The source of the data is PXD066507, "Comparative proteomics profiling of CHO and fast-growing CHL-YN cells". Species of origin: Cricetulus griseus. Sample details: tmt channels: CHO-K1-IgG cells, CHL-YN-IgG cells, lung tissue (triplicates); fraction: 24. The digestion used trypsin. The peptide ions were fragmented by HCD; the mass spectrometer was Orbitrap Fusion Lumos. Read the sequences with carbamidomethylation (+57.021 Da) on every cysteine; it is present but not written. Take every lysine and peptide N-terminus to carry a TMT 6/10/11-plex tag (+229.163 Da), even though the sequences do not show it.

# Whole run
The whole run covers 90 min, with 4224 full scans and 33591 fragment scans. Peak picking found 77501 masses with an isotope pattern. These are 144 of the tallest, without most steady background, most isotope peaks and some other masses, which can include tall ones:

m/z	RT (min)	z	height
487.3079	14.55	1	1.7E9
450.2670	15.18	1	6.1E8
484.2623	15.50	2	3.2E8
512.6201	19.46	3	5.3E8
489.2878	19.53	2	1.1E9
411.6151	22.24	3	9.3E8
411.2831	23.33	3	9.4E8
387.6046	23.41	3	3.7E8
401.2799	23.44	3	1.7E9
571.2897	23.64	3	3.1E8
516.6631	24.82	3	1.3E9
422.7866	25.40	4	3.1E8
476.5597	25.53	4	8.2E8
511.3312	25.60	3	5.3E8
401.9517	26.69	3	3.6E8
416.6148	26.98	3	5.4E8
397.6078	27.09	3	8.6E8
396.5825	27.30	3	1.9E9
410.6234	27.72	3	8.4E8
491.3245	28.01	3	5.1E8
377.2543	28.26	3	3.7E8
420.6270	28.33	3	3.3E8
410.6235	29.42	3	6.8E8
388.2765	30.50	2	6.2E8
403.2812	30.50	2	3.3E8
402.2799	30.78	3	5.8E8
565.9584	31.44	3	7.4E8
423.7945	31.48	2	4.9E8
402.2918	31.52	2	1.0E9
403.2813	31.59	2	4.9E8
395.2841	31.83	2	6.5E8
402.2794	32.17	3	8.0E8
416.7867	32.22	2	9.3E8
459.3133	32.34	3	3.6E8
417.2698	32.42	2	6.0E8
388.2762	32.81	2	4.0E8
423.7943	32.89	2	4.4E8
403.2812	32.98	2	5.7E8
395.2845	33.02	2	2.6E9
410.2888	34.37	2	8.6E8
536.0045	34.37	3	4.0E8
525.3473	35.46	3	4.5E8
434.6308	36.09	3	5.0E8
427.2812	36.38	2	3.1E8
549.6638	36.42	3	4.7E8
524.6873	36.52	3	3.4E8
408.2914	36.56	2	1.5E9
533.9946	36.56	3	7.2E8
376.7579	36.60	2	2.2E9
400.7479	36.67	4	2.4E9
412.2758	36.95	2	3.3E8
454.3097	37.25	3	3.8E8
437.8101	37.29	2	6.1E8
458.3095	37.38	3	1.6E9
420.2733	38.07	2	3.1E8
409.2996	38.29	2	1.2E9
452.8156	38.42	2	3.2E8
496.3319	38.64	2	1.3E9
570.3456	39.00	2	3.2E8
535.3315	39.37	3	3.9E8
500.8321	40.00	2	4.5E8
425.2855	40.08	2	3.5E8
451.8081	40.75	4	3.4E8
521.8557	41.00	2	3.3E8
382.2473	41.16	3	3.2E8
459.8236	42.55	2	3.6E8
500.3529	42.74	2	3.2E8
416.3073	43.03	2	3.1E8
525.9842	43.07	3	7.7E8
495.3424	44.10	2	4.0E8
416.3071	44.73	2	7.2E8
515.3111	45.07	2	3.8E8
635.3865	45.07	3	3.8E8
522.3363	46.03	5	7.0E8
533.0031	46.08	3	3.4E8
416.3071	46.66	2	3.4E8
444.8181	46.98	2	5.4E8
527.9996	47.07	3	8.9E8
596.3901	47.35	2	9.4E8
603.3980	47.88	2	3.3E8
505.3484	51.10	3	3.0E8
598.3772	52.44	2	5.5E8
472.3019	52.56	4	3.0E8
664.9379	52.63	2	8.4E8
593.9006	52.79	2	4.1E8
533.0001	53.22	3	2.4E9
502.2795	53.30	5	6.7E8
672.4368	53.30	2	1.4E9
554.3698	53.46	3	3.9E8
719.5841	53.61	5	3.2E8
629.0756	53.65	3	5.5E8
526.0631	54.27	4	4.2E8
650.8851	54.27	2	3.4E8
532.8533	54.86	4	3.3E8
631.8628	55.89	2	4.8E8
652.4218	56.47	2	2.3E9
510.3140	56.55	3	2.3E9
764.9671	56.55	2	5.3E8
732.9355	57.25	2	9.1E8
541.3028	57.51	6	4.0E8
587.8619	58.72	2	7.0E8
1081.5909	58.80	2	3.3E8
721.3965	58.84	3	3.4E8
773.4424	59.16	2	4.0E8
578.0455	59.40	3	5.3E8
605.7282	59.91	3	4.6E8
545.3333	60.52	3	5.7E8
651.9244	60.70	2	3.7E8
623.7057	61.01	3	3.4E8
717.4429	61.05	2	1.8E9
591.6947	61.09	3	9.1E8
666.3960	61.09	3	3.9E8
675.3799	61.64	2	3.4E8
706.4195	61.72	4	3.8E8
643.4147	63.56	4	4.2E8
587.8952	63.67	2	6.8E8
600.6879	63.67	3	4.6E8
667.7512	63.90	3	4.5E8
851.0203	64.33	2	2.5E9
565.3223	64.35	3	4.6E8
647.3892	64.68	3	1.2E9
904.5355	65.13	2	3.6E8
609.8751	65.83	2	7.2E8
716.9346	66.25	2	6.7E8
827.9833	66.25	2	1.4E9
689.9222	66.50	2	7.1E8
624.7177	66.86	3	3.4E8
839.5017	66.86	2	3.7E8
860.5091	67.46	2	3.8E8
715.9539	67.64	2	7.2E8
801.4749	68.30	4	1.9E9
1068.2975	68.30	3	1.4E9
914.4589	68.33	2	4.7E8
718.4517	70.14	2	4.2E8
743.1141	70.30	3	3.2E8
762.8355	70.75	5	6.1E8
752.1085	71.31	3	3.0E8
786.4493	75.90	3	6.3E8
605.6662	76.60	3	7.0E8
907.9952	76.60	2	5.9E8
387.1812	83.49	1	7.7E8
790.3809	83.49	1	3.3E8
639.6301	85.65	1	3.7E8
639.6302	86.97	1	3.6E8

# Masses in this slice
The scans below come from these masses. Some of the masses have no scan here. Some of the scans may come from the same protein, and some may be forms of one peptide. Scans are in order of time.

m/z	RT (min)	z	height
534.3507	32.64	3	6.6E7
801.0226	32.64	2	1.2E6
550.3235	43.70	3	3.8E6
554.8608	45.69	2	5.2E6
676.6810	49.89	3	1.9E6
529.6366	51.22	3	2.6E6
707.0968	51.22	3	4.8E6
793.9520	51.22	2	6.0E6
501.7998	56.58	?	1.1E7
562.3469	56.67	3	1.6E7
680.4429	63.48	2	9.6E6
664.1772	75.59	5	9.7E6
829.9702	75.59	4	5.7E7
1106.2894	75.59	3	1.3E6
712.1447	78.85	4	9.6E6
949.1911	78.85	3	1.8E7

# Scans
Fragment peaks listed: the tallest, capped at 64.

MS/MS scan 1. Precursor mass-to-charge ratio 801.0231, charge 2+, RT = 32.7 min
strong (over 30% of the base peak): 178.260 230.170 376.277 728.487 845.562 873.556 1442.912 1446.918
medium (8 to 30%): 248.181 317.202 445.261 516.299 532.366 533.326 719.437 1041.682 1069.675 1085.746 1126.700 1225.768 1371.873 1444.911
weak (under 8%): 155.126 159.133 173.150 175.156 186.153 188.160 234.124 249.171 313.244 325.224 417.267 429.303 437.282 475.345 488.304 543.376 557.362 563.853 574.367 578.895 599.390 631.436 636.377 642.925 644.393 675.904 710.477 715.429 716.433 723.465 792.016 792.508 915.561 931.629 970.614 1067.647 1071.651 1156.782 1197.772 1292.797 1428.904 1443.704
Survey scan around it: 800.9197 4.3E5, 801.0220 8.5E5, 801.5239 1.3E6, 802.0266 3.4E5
Annotated peaks: 230.170: intact tag | 317.202: b1 | 376.277: y1 | 417.267: a2 | 429.303: int AK | 437.282: b4^2+ | 445.261: b2 | 475.345: y2 | 488.304: a3 | 516.299: b3 | 532.366: y3 | 543.376: y6^2+ | 557.362: int QAK | 563.853: b7^2+ | 578.895: y7^2+ | 631.436: y4 | 642.925: y8^2+ | 728.487: y5 | 792.016: p-H2O^2+ | 792.508: p-NH3^2+ | 845.562: a4 | 873.556: b4 | 970.614: b5 | 1041.682: a6 | 1069.675: b6 | 1085.746: y6 | 1126.700: b7 | 1156.782: y7 | 1197.772: a8 | 1225.768: b8
Proposed peptide: SQAKPVGVK (99%)
Protein: Activator of 90 kDa heat shock protein ATPase homolog 1 (Ahsa1, G3H638)

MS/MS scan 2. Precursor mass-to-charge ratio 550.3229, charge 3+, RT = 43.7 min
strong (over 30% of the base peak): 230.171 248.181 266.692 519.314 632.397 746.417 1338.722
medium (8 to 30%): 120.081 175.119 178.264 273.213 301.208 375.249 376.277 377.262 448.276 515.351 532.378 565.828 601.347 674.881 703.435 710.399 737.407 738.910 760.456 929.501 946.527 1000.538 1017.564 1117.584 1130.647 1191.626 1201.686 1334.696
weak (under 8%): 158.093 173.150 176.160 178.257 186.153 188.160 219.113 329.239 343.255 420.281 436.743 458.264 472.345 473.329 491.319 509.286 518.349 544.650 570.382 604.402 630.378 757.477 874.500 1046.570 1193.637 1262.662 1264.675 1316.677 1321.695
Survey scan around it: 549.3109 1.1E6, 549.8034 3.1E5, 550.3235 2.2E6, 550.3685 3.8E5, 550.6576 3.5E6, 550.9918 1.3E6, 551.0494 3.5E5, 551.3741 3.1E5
Annotated peaks: 120.081: immonium F | 158.093: y1-NH3 | 175.119: y1 | 219.113: int FA | 230.171: intact tag | 266.692: y2^2+ | 273.213: a1 | 301.208: b1 | 420.281: a2 | 436.743: y5-NH3^2+ | 448.276: b2 | 491.319: a3 | 509.286: y7^2+ | 515.351: y2-NH3 | 519.314: b3 | 532.378: y2 | 544.650: p-NH3^3+ | 565.828: y8^2+ | 601.347: y9^2+ | 604.402: a4 | 630.378: y3-NH3 | 632.397: b4 | 674.881: y10^2+ | 703.435: b5 | 760.456: b6 | 874.500: b7 | 929.501: y6-NH3 | 946.527: y6 | 1000.538: y7-NH3 | 1017.564: y7 | 1117.584: b9 | 1130.647: y8 | 1201.686: y9
Proposed peptide: AFALAGNQDKR (99%)
Protein: Murinoglobulin-1-like isoform X2 (LOC100760619, A0A9J7H7Y7)

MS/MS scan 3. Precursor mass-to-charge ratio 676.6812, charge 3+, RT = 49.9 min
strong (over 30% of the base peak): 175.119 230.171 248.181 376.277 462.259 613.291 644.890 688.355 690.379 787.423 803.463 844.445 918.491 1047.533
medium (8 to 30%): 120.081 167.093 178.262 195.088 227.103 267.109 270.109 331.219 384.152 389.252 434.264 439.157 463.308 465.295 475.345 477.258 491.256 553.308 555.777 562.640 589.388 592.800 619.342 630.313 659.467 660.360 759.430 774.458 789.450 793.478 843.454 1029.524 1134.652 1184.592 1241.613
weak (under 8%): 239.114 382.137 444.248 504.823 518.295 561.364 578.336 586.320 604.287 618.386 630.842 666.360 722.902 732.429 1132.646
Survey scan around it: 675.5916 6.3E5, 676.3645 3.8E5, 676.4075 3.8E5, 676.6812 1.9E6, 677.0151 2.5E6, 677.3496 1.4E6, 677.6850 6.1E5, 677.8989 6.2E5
Annotated peaks: 167.093: int GH-CO | 175.119: y1 | 195.088: int GH | 227.103: int PE | 230.171: intact tag | 239.114: int HE-CO | 267.109: int HE | 331.219: b1 | 382.137: int HED | 389.252: y3 | 434.264: a2 | 439.157: int GHED | 444.248: b2-H2O | 462.259: b2 | 491.256: b7^2+ | 518.295: y4 | 555.777: b8^2+ | 592.800: y10^2+ | 604.287: b9-H2O^2+ | 613.291: b9^2+ | 619.342: y5 | 660.360: a4 | 688.355: b4 | 690.379: y6 | 759.430: a5 | 787.423: b5 | 803.463: y7 | 844.445: b6 | 918.491: y8 | 1029.524: y9-H2O | 1047.533: y9 | 1184.592: y10 | 1241.613: y11
Proposed peptide: TMPEVGHEDLATETIR (99%)
Protein: Murinoglobulin-1-like isoform X2 (LOC100760619, A0A9J7H7Y7)

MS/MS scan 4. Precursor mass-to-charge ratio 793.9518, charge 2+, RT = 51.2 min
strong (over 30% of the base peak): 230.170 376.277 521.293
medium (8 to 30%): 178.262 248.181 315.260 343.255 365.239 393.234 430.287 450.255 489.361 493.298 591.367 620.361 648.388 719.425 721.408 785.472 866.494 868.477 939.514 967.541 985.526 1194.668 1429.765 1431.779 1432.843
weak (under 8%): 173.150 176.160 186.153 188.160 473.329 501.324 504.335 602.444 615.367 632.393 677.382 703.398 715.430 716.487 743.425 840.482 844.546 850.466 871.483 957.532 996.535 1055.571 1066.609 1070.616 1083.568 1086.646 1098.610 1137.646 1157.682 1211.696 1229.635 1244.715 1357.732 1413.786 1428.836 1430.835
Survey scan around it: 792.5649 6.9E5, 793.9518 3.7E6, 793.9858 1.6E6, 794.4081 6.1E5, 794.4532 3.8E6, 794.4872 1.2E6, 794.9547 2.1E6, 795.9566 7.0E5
Annotated peaks: 230.170: intact tag | 365.239: a1 | 376.277: y1 | 393.234: b1 | 450.255: b2 | 493.298: a3 | 504.335: y2 | 521.293: b3 | 591.367: y3 | 620.361: b4 | 648.388: y4 | 703.398: b5-H2O | 719.425: y5 | 721.408: b5 | 840.482: a6 | 850.466: b6-H2O | 866.494: y6 | 868.477: b6 | 939.514: b7 | 967.541: y7 | 996.535: b8 | 1055.571: a9 | 1066.609: y8 | 1083.568: b9 | 1137.646: y9 | 1194.668: y10
Proposed peptide: YGAVTFAGSQK (99%)
Protein: Murinoglobulin-1-like isoform X2 (LOC100760619, A0A9J7H7Y7)

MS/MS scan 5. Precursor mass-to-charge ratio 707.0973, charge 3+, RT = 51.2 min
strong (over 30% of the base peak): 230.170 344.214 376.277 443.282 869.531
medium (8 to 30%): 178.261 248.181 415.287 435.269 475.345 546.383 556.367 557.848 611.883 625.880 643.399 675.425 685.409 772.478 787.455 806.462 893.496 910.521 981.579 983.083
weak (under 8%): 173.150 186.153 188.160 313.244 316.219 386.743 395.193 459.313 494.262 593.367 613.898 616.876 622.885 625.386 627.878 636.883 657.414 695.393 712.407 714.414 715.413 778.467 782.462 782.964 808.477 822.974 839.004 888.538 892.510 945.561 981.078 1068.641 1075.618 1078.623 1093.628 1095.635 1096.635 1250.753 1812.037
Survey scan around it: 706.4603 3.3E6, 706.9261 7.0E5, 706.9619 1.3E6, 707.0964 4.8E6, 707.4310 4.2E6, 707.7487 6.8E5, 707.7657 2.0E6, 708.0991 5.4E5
Annotated peaks: 230.170: intact tag | 316.219: a1 | 344.214: b1 | 376.277: y1 | 386.743: y5^2+ | 395.193: int PPEA | 415.287: a2 | 435.269: y6^2+ | 443.282: b2 | 475.345: y2 | 494.262: int PPEAV | 546.383: y3 | 556.367: b3 | 613.898: y7^2+ | 616.876: b7-H2O^2+ | 625.386: b4-H2O | 625.880: b7^2+ | 643.399: b4 | 657.414: y8^2+ | 675.425: y4 | 695.393: int SYSK | 714.414: b9-NH3^2+ | 772.478: y5 | 778.467: a5 | 782.462: y10^2+ | 782.964: y10^2+ iso1 | 787.455: b10^2+ | 806.462: b5 | 822.974: b11^2+ | 839.004: y11^2+ | 869.531: y6 | 888.538: y12^2+ | 893.496: b6 | 1250.753: b7
Proposed peptide: NVLSYSKPPEAVK (99%)
Protein: D-2-hydroxyglutarate dehydrogenase, mitochondrial (D2hgdh, G3H4W2)

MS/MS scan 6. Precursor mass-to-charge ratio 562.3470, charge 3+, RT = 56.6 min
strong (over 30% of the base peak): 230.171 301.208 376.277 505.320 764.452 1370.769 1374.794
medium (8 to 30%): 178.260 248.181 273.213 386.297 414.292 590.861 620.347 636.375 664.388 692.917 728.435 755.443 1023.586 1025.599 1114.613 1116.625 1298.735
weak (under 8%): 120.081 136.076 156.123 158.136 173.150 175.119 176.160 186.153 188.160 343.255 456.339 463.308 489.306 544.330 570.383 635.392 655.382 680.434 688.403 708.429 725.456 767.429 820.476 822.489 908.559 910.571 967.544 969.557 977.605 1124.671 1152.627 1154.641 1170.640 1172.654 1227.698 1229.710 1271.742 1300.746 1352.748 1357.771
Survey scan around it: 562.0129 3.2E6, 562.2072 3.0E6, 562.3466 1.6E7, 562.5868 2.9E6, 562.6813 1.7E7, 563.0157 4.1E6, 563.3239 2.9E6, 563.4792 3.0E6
Annotated peaks: 120.081: immonium F | 230.171: intact tag | 273.213: a1 | 301.208: b1 | 376.277: y1 | 386.297: a2 | 414.292: b2 | 489.306: y4^2+ | 505.320: y2 | 590.861: b6^2+ | 620.347: y3 | 636.375: y6^2+ | 655.382: b7^2+ | 680.434: a4 | 692.917: y7^2+ | 708.429: b4 | 767.429: int FFKD | 977.605: y4 | 1124.671: y5 | 1271.742: y6
Proposed peptide: AIFFKDEK (99%)
Protein: Murinoglobulin-1-like isoform X2 (LOC100760619, A0A9J7H7Y7)

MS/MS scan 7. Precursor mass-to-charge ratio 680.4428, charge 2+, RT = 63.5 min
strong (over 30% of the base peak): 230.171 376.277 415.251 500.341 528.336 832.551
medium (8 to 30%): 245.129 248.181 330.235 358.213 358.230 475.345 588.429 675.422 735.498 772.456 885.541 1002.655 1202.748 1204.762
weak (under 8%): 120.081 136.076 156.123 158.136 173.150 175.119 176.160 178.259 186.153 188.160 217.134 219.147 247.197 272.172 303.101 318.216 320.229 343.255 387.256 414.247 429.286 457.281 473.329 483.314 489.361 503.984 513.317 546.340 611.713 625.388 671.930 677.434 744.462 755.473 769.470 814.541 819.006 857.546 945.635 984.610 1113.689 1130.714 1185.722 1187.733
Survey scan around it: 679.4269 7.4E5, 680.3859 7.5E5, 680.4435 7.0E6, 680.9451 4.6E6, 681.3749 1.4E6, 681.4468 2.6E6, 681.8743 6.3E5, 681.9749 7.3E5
Annotated peaks: 120.081: immonium F | 217.134: int PF-CO | 230.171: intact tag | 245.129: int PF | 330.235: a1 | 358.213: int IPF | 358.230: b1 | 376.277: y1 | 387.256: a2 | 415.251: b2 | 457.281: int PFIV | 475.345: y2 | 500.341: a3 | 528.336: b3 | 588.429: y3 | 625.388: b4 | 671.930: p-NH3^2+ | 735.498: y4 | 744.462: a5 | 772.456: b5 | 832.551: y5 | 857.546: a6 | 885.541: b6 | 945.635: y6 | 984.610: b7 | 1002.655: y7
Proposed peptide: QGIPFIVK (99%)
Protein: Murinoglobulin-1-like isoform X2 (LOC100760619, A0A9J7H7Y7)

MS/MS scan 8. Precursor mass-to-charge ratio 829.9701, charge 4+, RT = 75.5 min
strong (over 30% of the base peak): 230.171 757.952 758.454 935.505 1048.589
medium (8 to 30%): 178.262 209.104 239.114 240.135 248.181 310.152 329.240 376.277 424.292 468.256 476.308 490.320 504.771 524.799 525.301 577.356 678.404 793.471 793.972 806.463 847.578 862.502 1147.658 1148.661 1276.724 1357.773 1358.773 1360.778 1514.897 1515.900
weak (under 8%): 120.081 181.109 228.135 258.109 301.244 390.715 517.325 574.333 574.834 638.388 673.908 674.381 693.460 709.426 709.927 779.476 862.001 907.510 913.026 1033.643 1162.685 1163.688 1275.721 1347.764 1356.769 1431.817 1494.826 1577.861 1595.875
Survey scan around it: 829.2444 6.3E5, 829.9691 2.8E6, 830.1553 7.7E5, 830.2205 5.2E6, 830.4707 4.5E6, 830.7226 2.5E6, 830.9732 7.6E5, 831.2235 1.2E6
Annotated peaks: 120.081: immonium F | 181.109: int HA-CO | 209.104: int HA | 228.135: int VQ | 230.171: intact tag | 239.114: int TH | 240.135: int APA | 258.109: int QE | 301.244: a1 | 310.152: int THA | 329.240: b1 | 376.277: y1 | 424.292: y4^2+ | 476.308: b2 | 490.320: y3 | 517.325: y6^2+ | 577.356: b3 | 638.388: y8^2+ | 673.908: y9^2+ | 678.404: b4 | 709.426: y10^2+ | 709.927: y10^2+ iso1 | 757.952: y11^2+ | 758.454: y11^2+ iso1 | 793.471: y12^2+ | 793.972: y12^2+ iso1 | 806.463: b5 | 847.578: y4 | 862.001: y13^2+ | 862.502: y13^2+ iso1 | 907.510: a6 | 935.505: b6 | 1033.643: y6 | 1048.589: b7 | 1147.658: b8 | 1148.661: b8 iso1 | 1162.685: y7 | 1163.688: y7 iso1 | 1275.721: b9 | 1276.724: b9 iso1 | 1494.826: y24^2+ | 1514.897: y11 | 1515.900: y11 iso1
Proposed peptide: VFTTQELVQAFTHAPAALEADKGGK (99%)
Protein: Activator of 90 kDa heat shock protein ATPase homolog 1 (Ahsa1, G3H638)

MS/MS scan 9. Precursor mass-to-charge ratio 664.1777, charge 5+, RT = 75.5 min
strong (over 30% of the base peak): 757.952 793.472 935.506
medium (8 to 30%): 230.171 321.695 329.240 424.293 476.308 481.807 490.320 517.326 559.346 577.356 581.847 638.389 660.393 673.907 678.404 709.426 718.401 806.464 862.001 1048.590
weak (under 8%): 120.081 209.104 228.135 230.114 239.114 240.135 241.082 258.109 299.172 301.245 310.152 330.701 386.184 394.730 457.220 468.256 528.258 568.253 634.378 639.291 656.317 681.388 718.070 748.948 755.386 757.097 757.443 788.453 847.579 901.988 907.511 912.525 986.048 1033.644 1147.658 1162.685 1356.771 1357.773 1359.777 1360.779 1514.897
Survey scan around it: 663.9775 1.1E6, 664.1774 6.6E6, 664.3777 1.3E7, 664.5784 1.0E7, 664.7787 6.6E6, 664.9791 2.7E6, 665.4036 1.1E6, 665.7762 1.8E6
Same neutral mass as scan 8, in a different charge state and at about the same time. The peaks in common include scan 8's y7, y8^2+, y9^2+, y10^2+, y11, y11^2+, y12^2+ and y13^2+.
Annotated peaks: 120.081: immonium F | 209.104: int HA | 228.135: int VQ | 230.114: int TQ | 230.171: intact tag | 239.114: int TH | 240.135: int APA | 258.109: int QE | 299.172: int VQA | 301.245: a1 | 310.152: int THA | 329.240: b1 | 386.184: int FTH | 424.293: y4^2+ | 457.220: int AFTH | 476.308: b2 | 481.807: y5^2+ | 490.320: y3 | 517.326: y6^2+ | 559.346: b3-H2O | 577.356: b3 | 581.847: y7^2+ | 638.389: y8^2+ | 660.393: b4-H2O | 673.907: y9^2+ | 678.404: b4 | 681.388: y16^3+ | 709.426: y10^2+ | 748.948: y11-H2O^2+ | 757.097: y18^3+ | 757.952: y11^2+ | 788.453: b5-H2O | 793.472: y12^2+ | 806.464: b5 | 847.579: y4 | 862.001: y13^2+ | 901.988: b14^2+ | 907.511: a6 | 912.525: y14^2+ | 935.506: b6 | 1033.644: y6 | 1048.590: b7 | 1147.658: b8 | 1162.685: y7 | 1514.897: y11
Proposed peptide: VFTTQELVQAFTHAPAALEADKGGK (99%)
Protein: Activator of 90 kDa heat shock protein ATPase homolog 1 (Ahsa1, G3H638)

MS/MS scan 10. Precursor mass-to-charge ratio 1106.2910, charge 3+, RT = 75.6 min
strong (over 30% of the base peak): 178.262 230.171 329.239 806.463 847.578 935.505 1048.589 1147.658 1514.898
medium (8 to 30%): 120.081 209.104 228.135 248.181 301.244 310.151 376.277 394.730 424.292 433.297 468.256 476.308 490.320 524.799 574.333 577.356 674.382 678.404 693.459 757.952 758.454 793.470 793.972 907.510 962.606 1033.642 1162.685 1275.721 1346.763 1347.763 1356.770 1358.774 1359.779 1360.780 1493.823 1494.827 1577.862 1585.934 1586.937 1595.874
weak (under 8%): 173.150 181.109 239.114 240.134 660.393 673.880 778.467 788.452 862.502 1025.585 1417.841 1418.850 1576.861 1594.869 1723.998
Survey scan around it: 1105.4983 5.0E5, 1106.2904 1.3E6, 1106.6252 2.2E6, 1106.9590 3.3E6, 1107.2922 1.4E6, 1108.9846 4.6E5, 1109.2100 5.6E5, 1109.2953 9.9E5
The same neutral mass as scan 8, in a different charge state and at about the same time. Recurring here: that scan's y4, y4^2+, y6, y7, y11, y11^2+, y12^2+ and y24^2+.
Annotated peaks: 120.081: immonium F | 181.109: int HA-CO | 209.104: int HA | 228.135: int VQ | 230.171: intact tag | 239.114: int TH | 240.134: int APA | 301.244: a1 | 310.151: int THA | 329.239: b1 | 376.277: y1 | 424.292: y4^2+ | 433.297: y2 | 476.308: b2 | 490.320: y3 | 577.356: b3 | 660.393: b4-H2O | 678.404: b4 | 757.952: y11^2+ | 758.454: y11^2+ iso1 | 778.467: a5 | 788.452: b5-H2O | 793.470: y12^2+ | 793.972: y12^2+ iso1 | 806.463: b5 | 847.578: y4 | 907.510: a6 | 935.505: b6 | 962.606: y5 | 1033.642: y6 | 1048.589: b7 | 1147.658: b8 | 1162.685: y7 | 1275.721: b9 | 1346.763: b10 | 1347.763: b10 iso1 | 1417.841: y10 | 1418.850: y10 iso1 | 1493.823: b11 | 1494.827: y24^2+ | 1514.898: y11 | 1576.861: b12-H2O | 1577.862: b12-H2O iso1 | 1585.934: y12 | 1586.937: y12 iso1 | 1594.869: b12 | 1595.874: b12 iso1
Proposed peptide: VFTTQELVQAFTHAPAALEADKGGK (99%)
Protein: Activator of 90 kDa heat shock protein ATPase homolog 1 (Ahsa1, G3H638)

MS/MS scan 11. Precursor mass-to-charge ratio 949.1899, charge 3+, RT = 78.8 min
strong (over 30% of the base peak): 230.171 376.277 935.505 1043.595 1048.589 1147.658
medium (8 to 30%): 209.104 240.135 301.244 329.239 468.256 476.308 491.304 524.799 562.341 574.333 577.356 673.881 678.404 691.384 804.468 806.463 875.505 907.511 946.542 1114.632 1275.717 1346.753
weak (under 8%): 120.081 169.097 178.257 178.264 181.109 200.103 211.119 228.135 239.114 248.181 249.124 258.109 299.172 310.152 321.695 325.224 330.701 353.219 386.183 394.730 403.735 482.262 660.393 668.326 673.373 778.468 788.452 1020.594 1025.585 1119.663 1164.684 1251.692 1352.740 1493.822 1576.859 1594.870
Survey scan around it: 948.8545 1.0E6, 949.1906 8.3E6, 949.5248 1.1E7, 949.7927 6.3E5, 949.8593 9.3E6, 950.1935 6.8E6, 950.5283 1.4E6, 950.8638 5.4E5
Compared with scan 10, this peptide measures about 471.30 Da lighter. Recurring here: scan 10's b6, b7, b8, b9, b10, b11, b12 and y1. Moved by the same mass: that scan's y5 to 491.304 (y2 here), y6 to 562.341 (y3 here), y7 to 691.384 (y4 here), y10 to 946.542 (y7 here), y11 to 1043.595 (y8 here).
Annotated peaks: 120.081: immonium F | 169.097: int AP | 181.109: int HA-CO | 200.103: int QA | 209.104: int HA | 211.119: int TH-CO | 228.135: int VQ | 230.171: intact tag | 239.114: int TH | 240.135: int APA | 249.124: int FT | 258.109: int QE | 299.172: int VQA | 301.244: a1 | 310.152: int THA | 329.239: b1 | 353.219: int PAAL | 376.277: y1 | 386.183: int FTH | 476.308: b2 | 482.262: int PAALE | 491.304: y2 | 562.341: y3 | 577.356: b3 | 660.393: b4-H2O | 673.373: y4-H2O | 678.404: b4 | 691.384: y4 | 778.468: a5 | 788.452: b5-H2O | 804.468: y5 | 806.463: b5 | 875.505: y6 | 907.511: a6 | 935.505: b6 | 946.542: y7 | 1020.594: a7 | 1025.585: y8-H2O | 1043.595: y8 | 1048.589: b7 | 1114.632: y9 | 1119.663: a8 | 1147.658: b8 | 1251.692: y10 | 1275.717: b9 | 1346.753: b10 | 1352.740: y11 | 1493.822: b11 | 1576.859: b12-H2O | 1594.870: b12
Proposed peptide: VFTTQELVQAFTHAPAALEADK (99%)
Protein: Activator of 90 kDa heat shock protein ATPase homolog 1 (Ahsa1, G3H638)

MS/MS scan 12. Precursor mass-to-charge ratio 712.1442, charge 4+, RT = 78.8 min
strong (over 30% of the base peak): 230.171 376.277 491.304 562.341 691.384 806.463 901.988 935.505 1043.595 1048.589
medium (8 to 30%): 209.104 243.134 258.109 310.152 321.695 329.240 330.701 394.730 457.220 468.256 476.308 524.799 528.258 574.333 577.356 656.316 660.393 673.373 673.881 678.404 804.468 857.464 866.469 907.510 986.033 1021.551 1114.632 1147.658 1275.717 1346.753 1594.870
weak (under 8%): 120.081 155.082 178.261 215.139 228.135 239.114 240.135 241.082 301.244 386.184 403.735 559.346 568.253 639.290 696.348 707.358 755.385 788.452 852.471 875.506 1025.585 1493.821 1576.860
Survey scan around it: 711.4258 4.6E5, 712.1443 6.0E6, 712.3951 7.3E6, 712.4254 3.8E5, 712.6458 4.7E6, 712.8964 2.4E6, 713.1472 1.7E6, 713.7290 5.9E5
Same neutral mass as scan 11, in a different charge state and at about the same time. Recurring here: scan 11's y1, y2, y3, y4, y5, y6, y8 and y9.
Annotated peaks: 120.081: immonium F | 209.104: int HA | 215.139: int EL-CO | 228.135: int VQ | 230.171: intact tag | 239.114: int TH | 240.135: int APA | 243.134: int EL | 258.109: int QE | 301.244: a1 | 310.152: int THA | 329.240: b1 | 376.277: y1 | 386.184: int FTH | 457.220: int AFTH | 476.308: b2 | 491.304: y2 | 559.346: b3-H2O | 562.341: y3 | 577.356: b3 | 660.393: b4-H2O | 673.373: y4-H2O | 678.404: b4 | 691.384: y4 | 788.452: b5-H2O | 804.468: y5 | 806.463: b5 | 857.464: b13-H2O^2+ | 866.469: b13^2+ | 875.506: y6 | 901.988: b14^2+ | 907.510: a6 | 935.505: b6 | 986.033: b16^2+ | 1021.551: b17^2+ | 1025.585: y8-H2O | 1043.595: y8 | 1048.589: b7 | 1114.632: y9 | 1147.658: b8 | 1275.717: b9 | 1346.753: b10 | 1493.821: b11 | 1576.860: b12-H2O | 1594.870: b12
Proposed peptide: VFTTQELVQAFTHAPAALEADK (99%)
Protein: Activator of 90 kDa heat shock protein ATPase homolog 1 (Ahsa1, G3H638)

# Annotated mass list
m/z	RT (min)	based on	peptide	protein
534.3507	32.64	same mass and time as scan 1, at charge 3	SQAKPVGVK	Ahsa1
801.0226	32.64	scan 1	SQAKPVGVK	Ahsa1
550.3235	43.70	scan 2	AFALAGNQDKR	Murinoglobulin-1-like isoform X2 (A0A9J7H7Y7)
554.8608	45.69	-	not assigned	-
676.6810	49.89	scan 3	TMPEVGHEDLATETIR	Murinoglobulin-1-like isoform X2 (A0A9J7H7Y7)
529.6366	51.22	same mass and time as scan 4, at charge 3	YGAVTFAGSQK	Murinoglobulin-1-like isoform X2 (A0A9J7H7Y7)
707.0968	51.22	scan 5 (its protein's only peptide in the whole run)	NVLSYSKPPEAVK	D2hgdh (rests on one peptide)
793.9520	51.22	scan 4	YGAVTFAGSQK	Murinoglobulin-1-like isoform X2 (A0A9J7H7Y7)
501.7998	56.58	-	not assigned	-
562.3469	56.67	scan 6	AIFFKDEK	Murinoglobulin-1-like isoform X2 (A0A9J7H7Y7)
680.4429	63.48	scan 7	QGIPFIVK	Murinoglobulin-1-like isoform X2 (A0A9J7H7Y7)
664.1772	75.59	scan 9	VFTTQELVQAFTHAPAALEADKGGK	Ahsa1
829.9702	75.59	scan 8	VFTTQELVQAFTHAPAALEADKGGK	Ahsa1
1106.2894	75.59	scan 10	VFTTQELVQAFTHAPAALEADKGGK	Ahsa1
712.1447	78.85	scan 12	VFTTQELVQAFTHAPAALEADK	Ahsa1
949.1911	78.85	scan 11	VFTTQELVQAFTHAPAALEADK	Ahsa1

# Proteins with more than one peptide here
- Scans 1, 8, 9, 10, 11 and 12: 3 peptides of Activator of 90 kDa heat shock protein ATPase homolog 1 (Ahsa1, G3H638). These scans cover residues 195-203 and 225-249 of its 338 residues.
- Scans 2, 3, 4, 6 and 7: 5 peptides of Murinoglobulin-1-like isoform X2 (LOC100760619, A0A9J7H7Y7). These scans cover residues 238-245, 358-365, 724-739, 1160-1170 and 1271-1281 of its 1502 residues.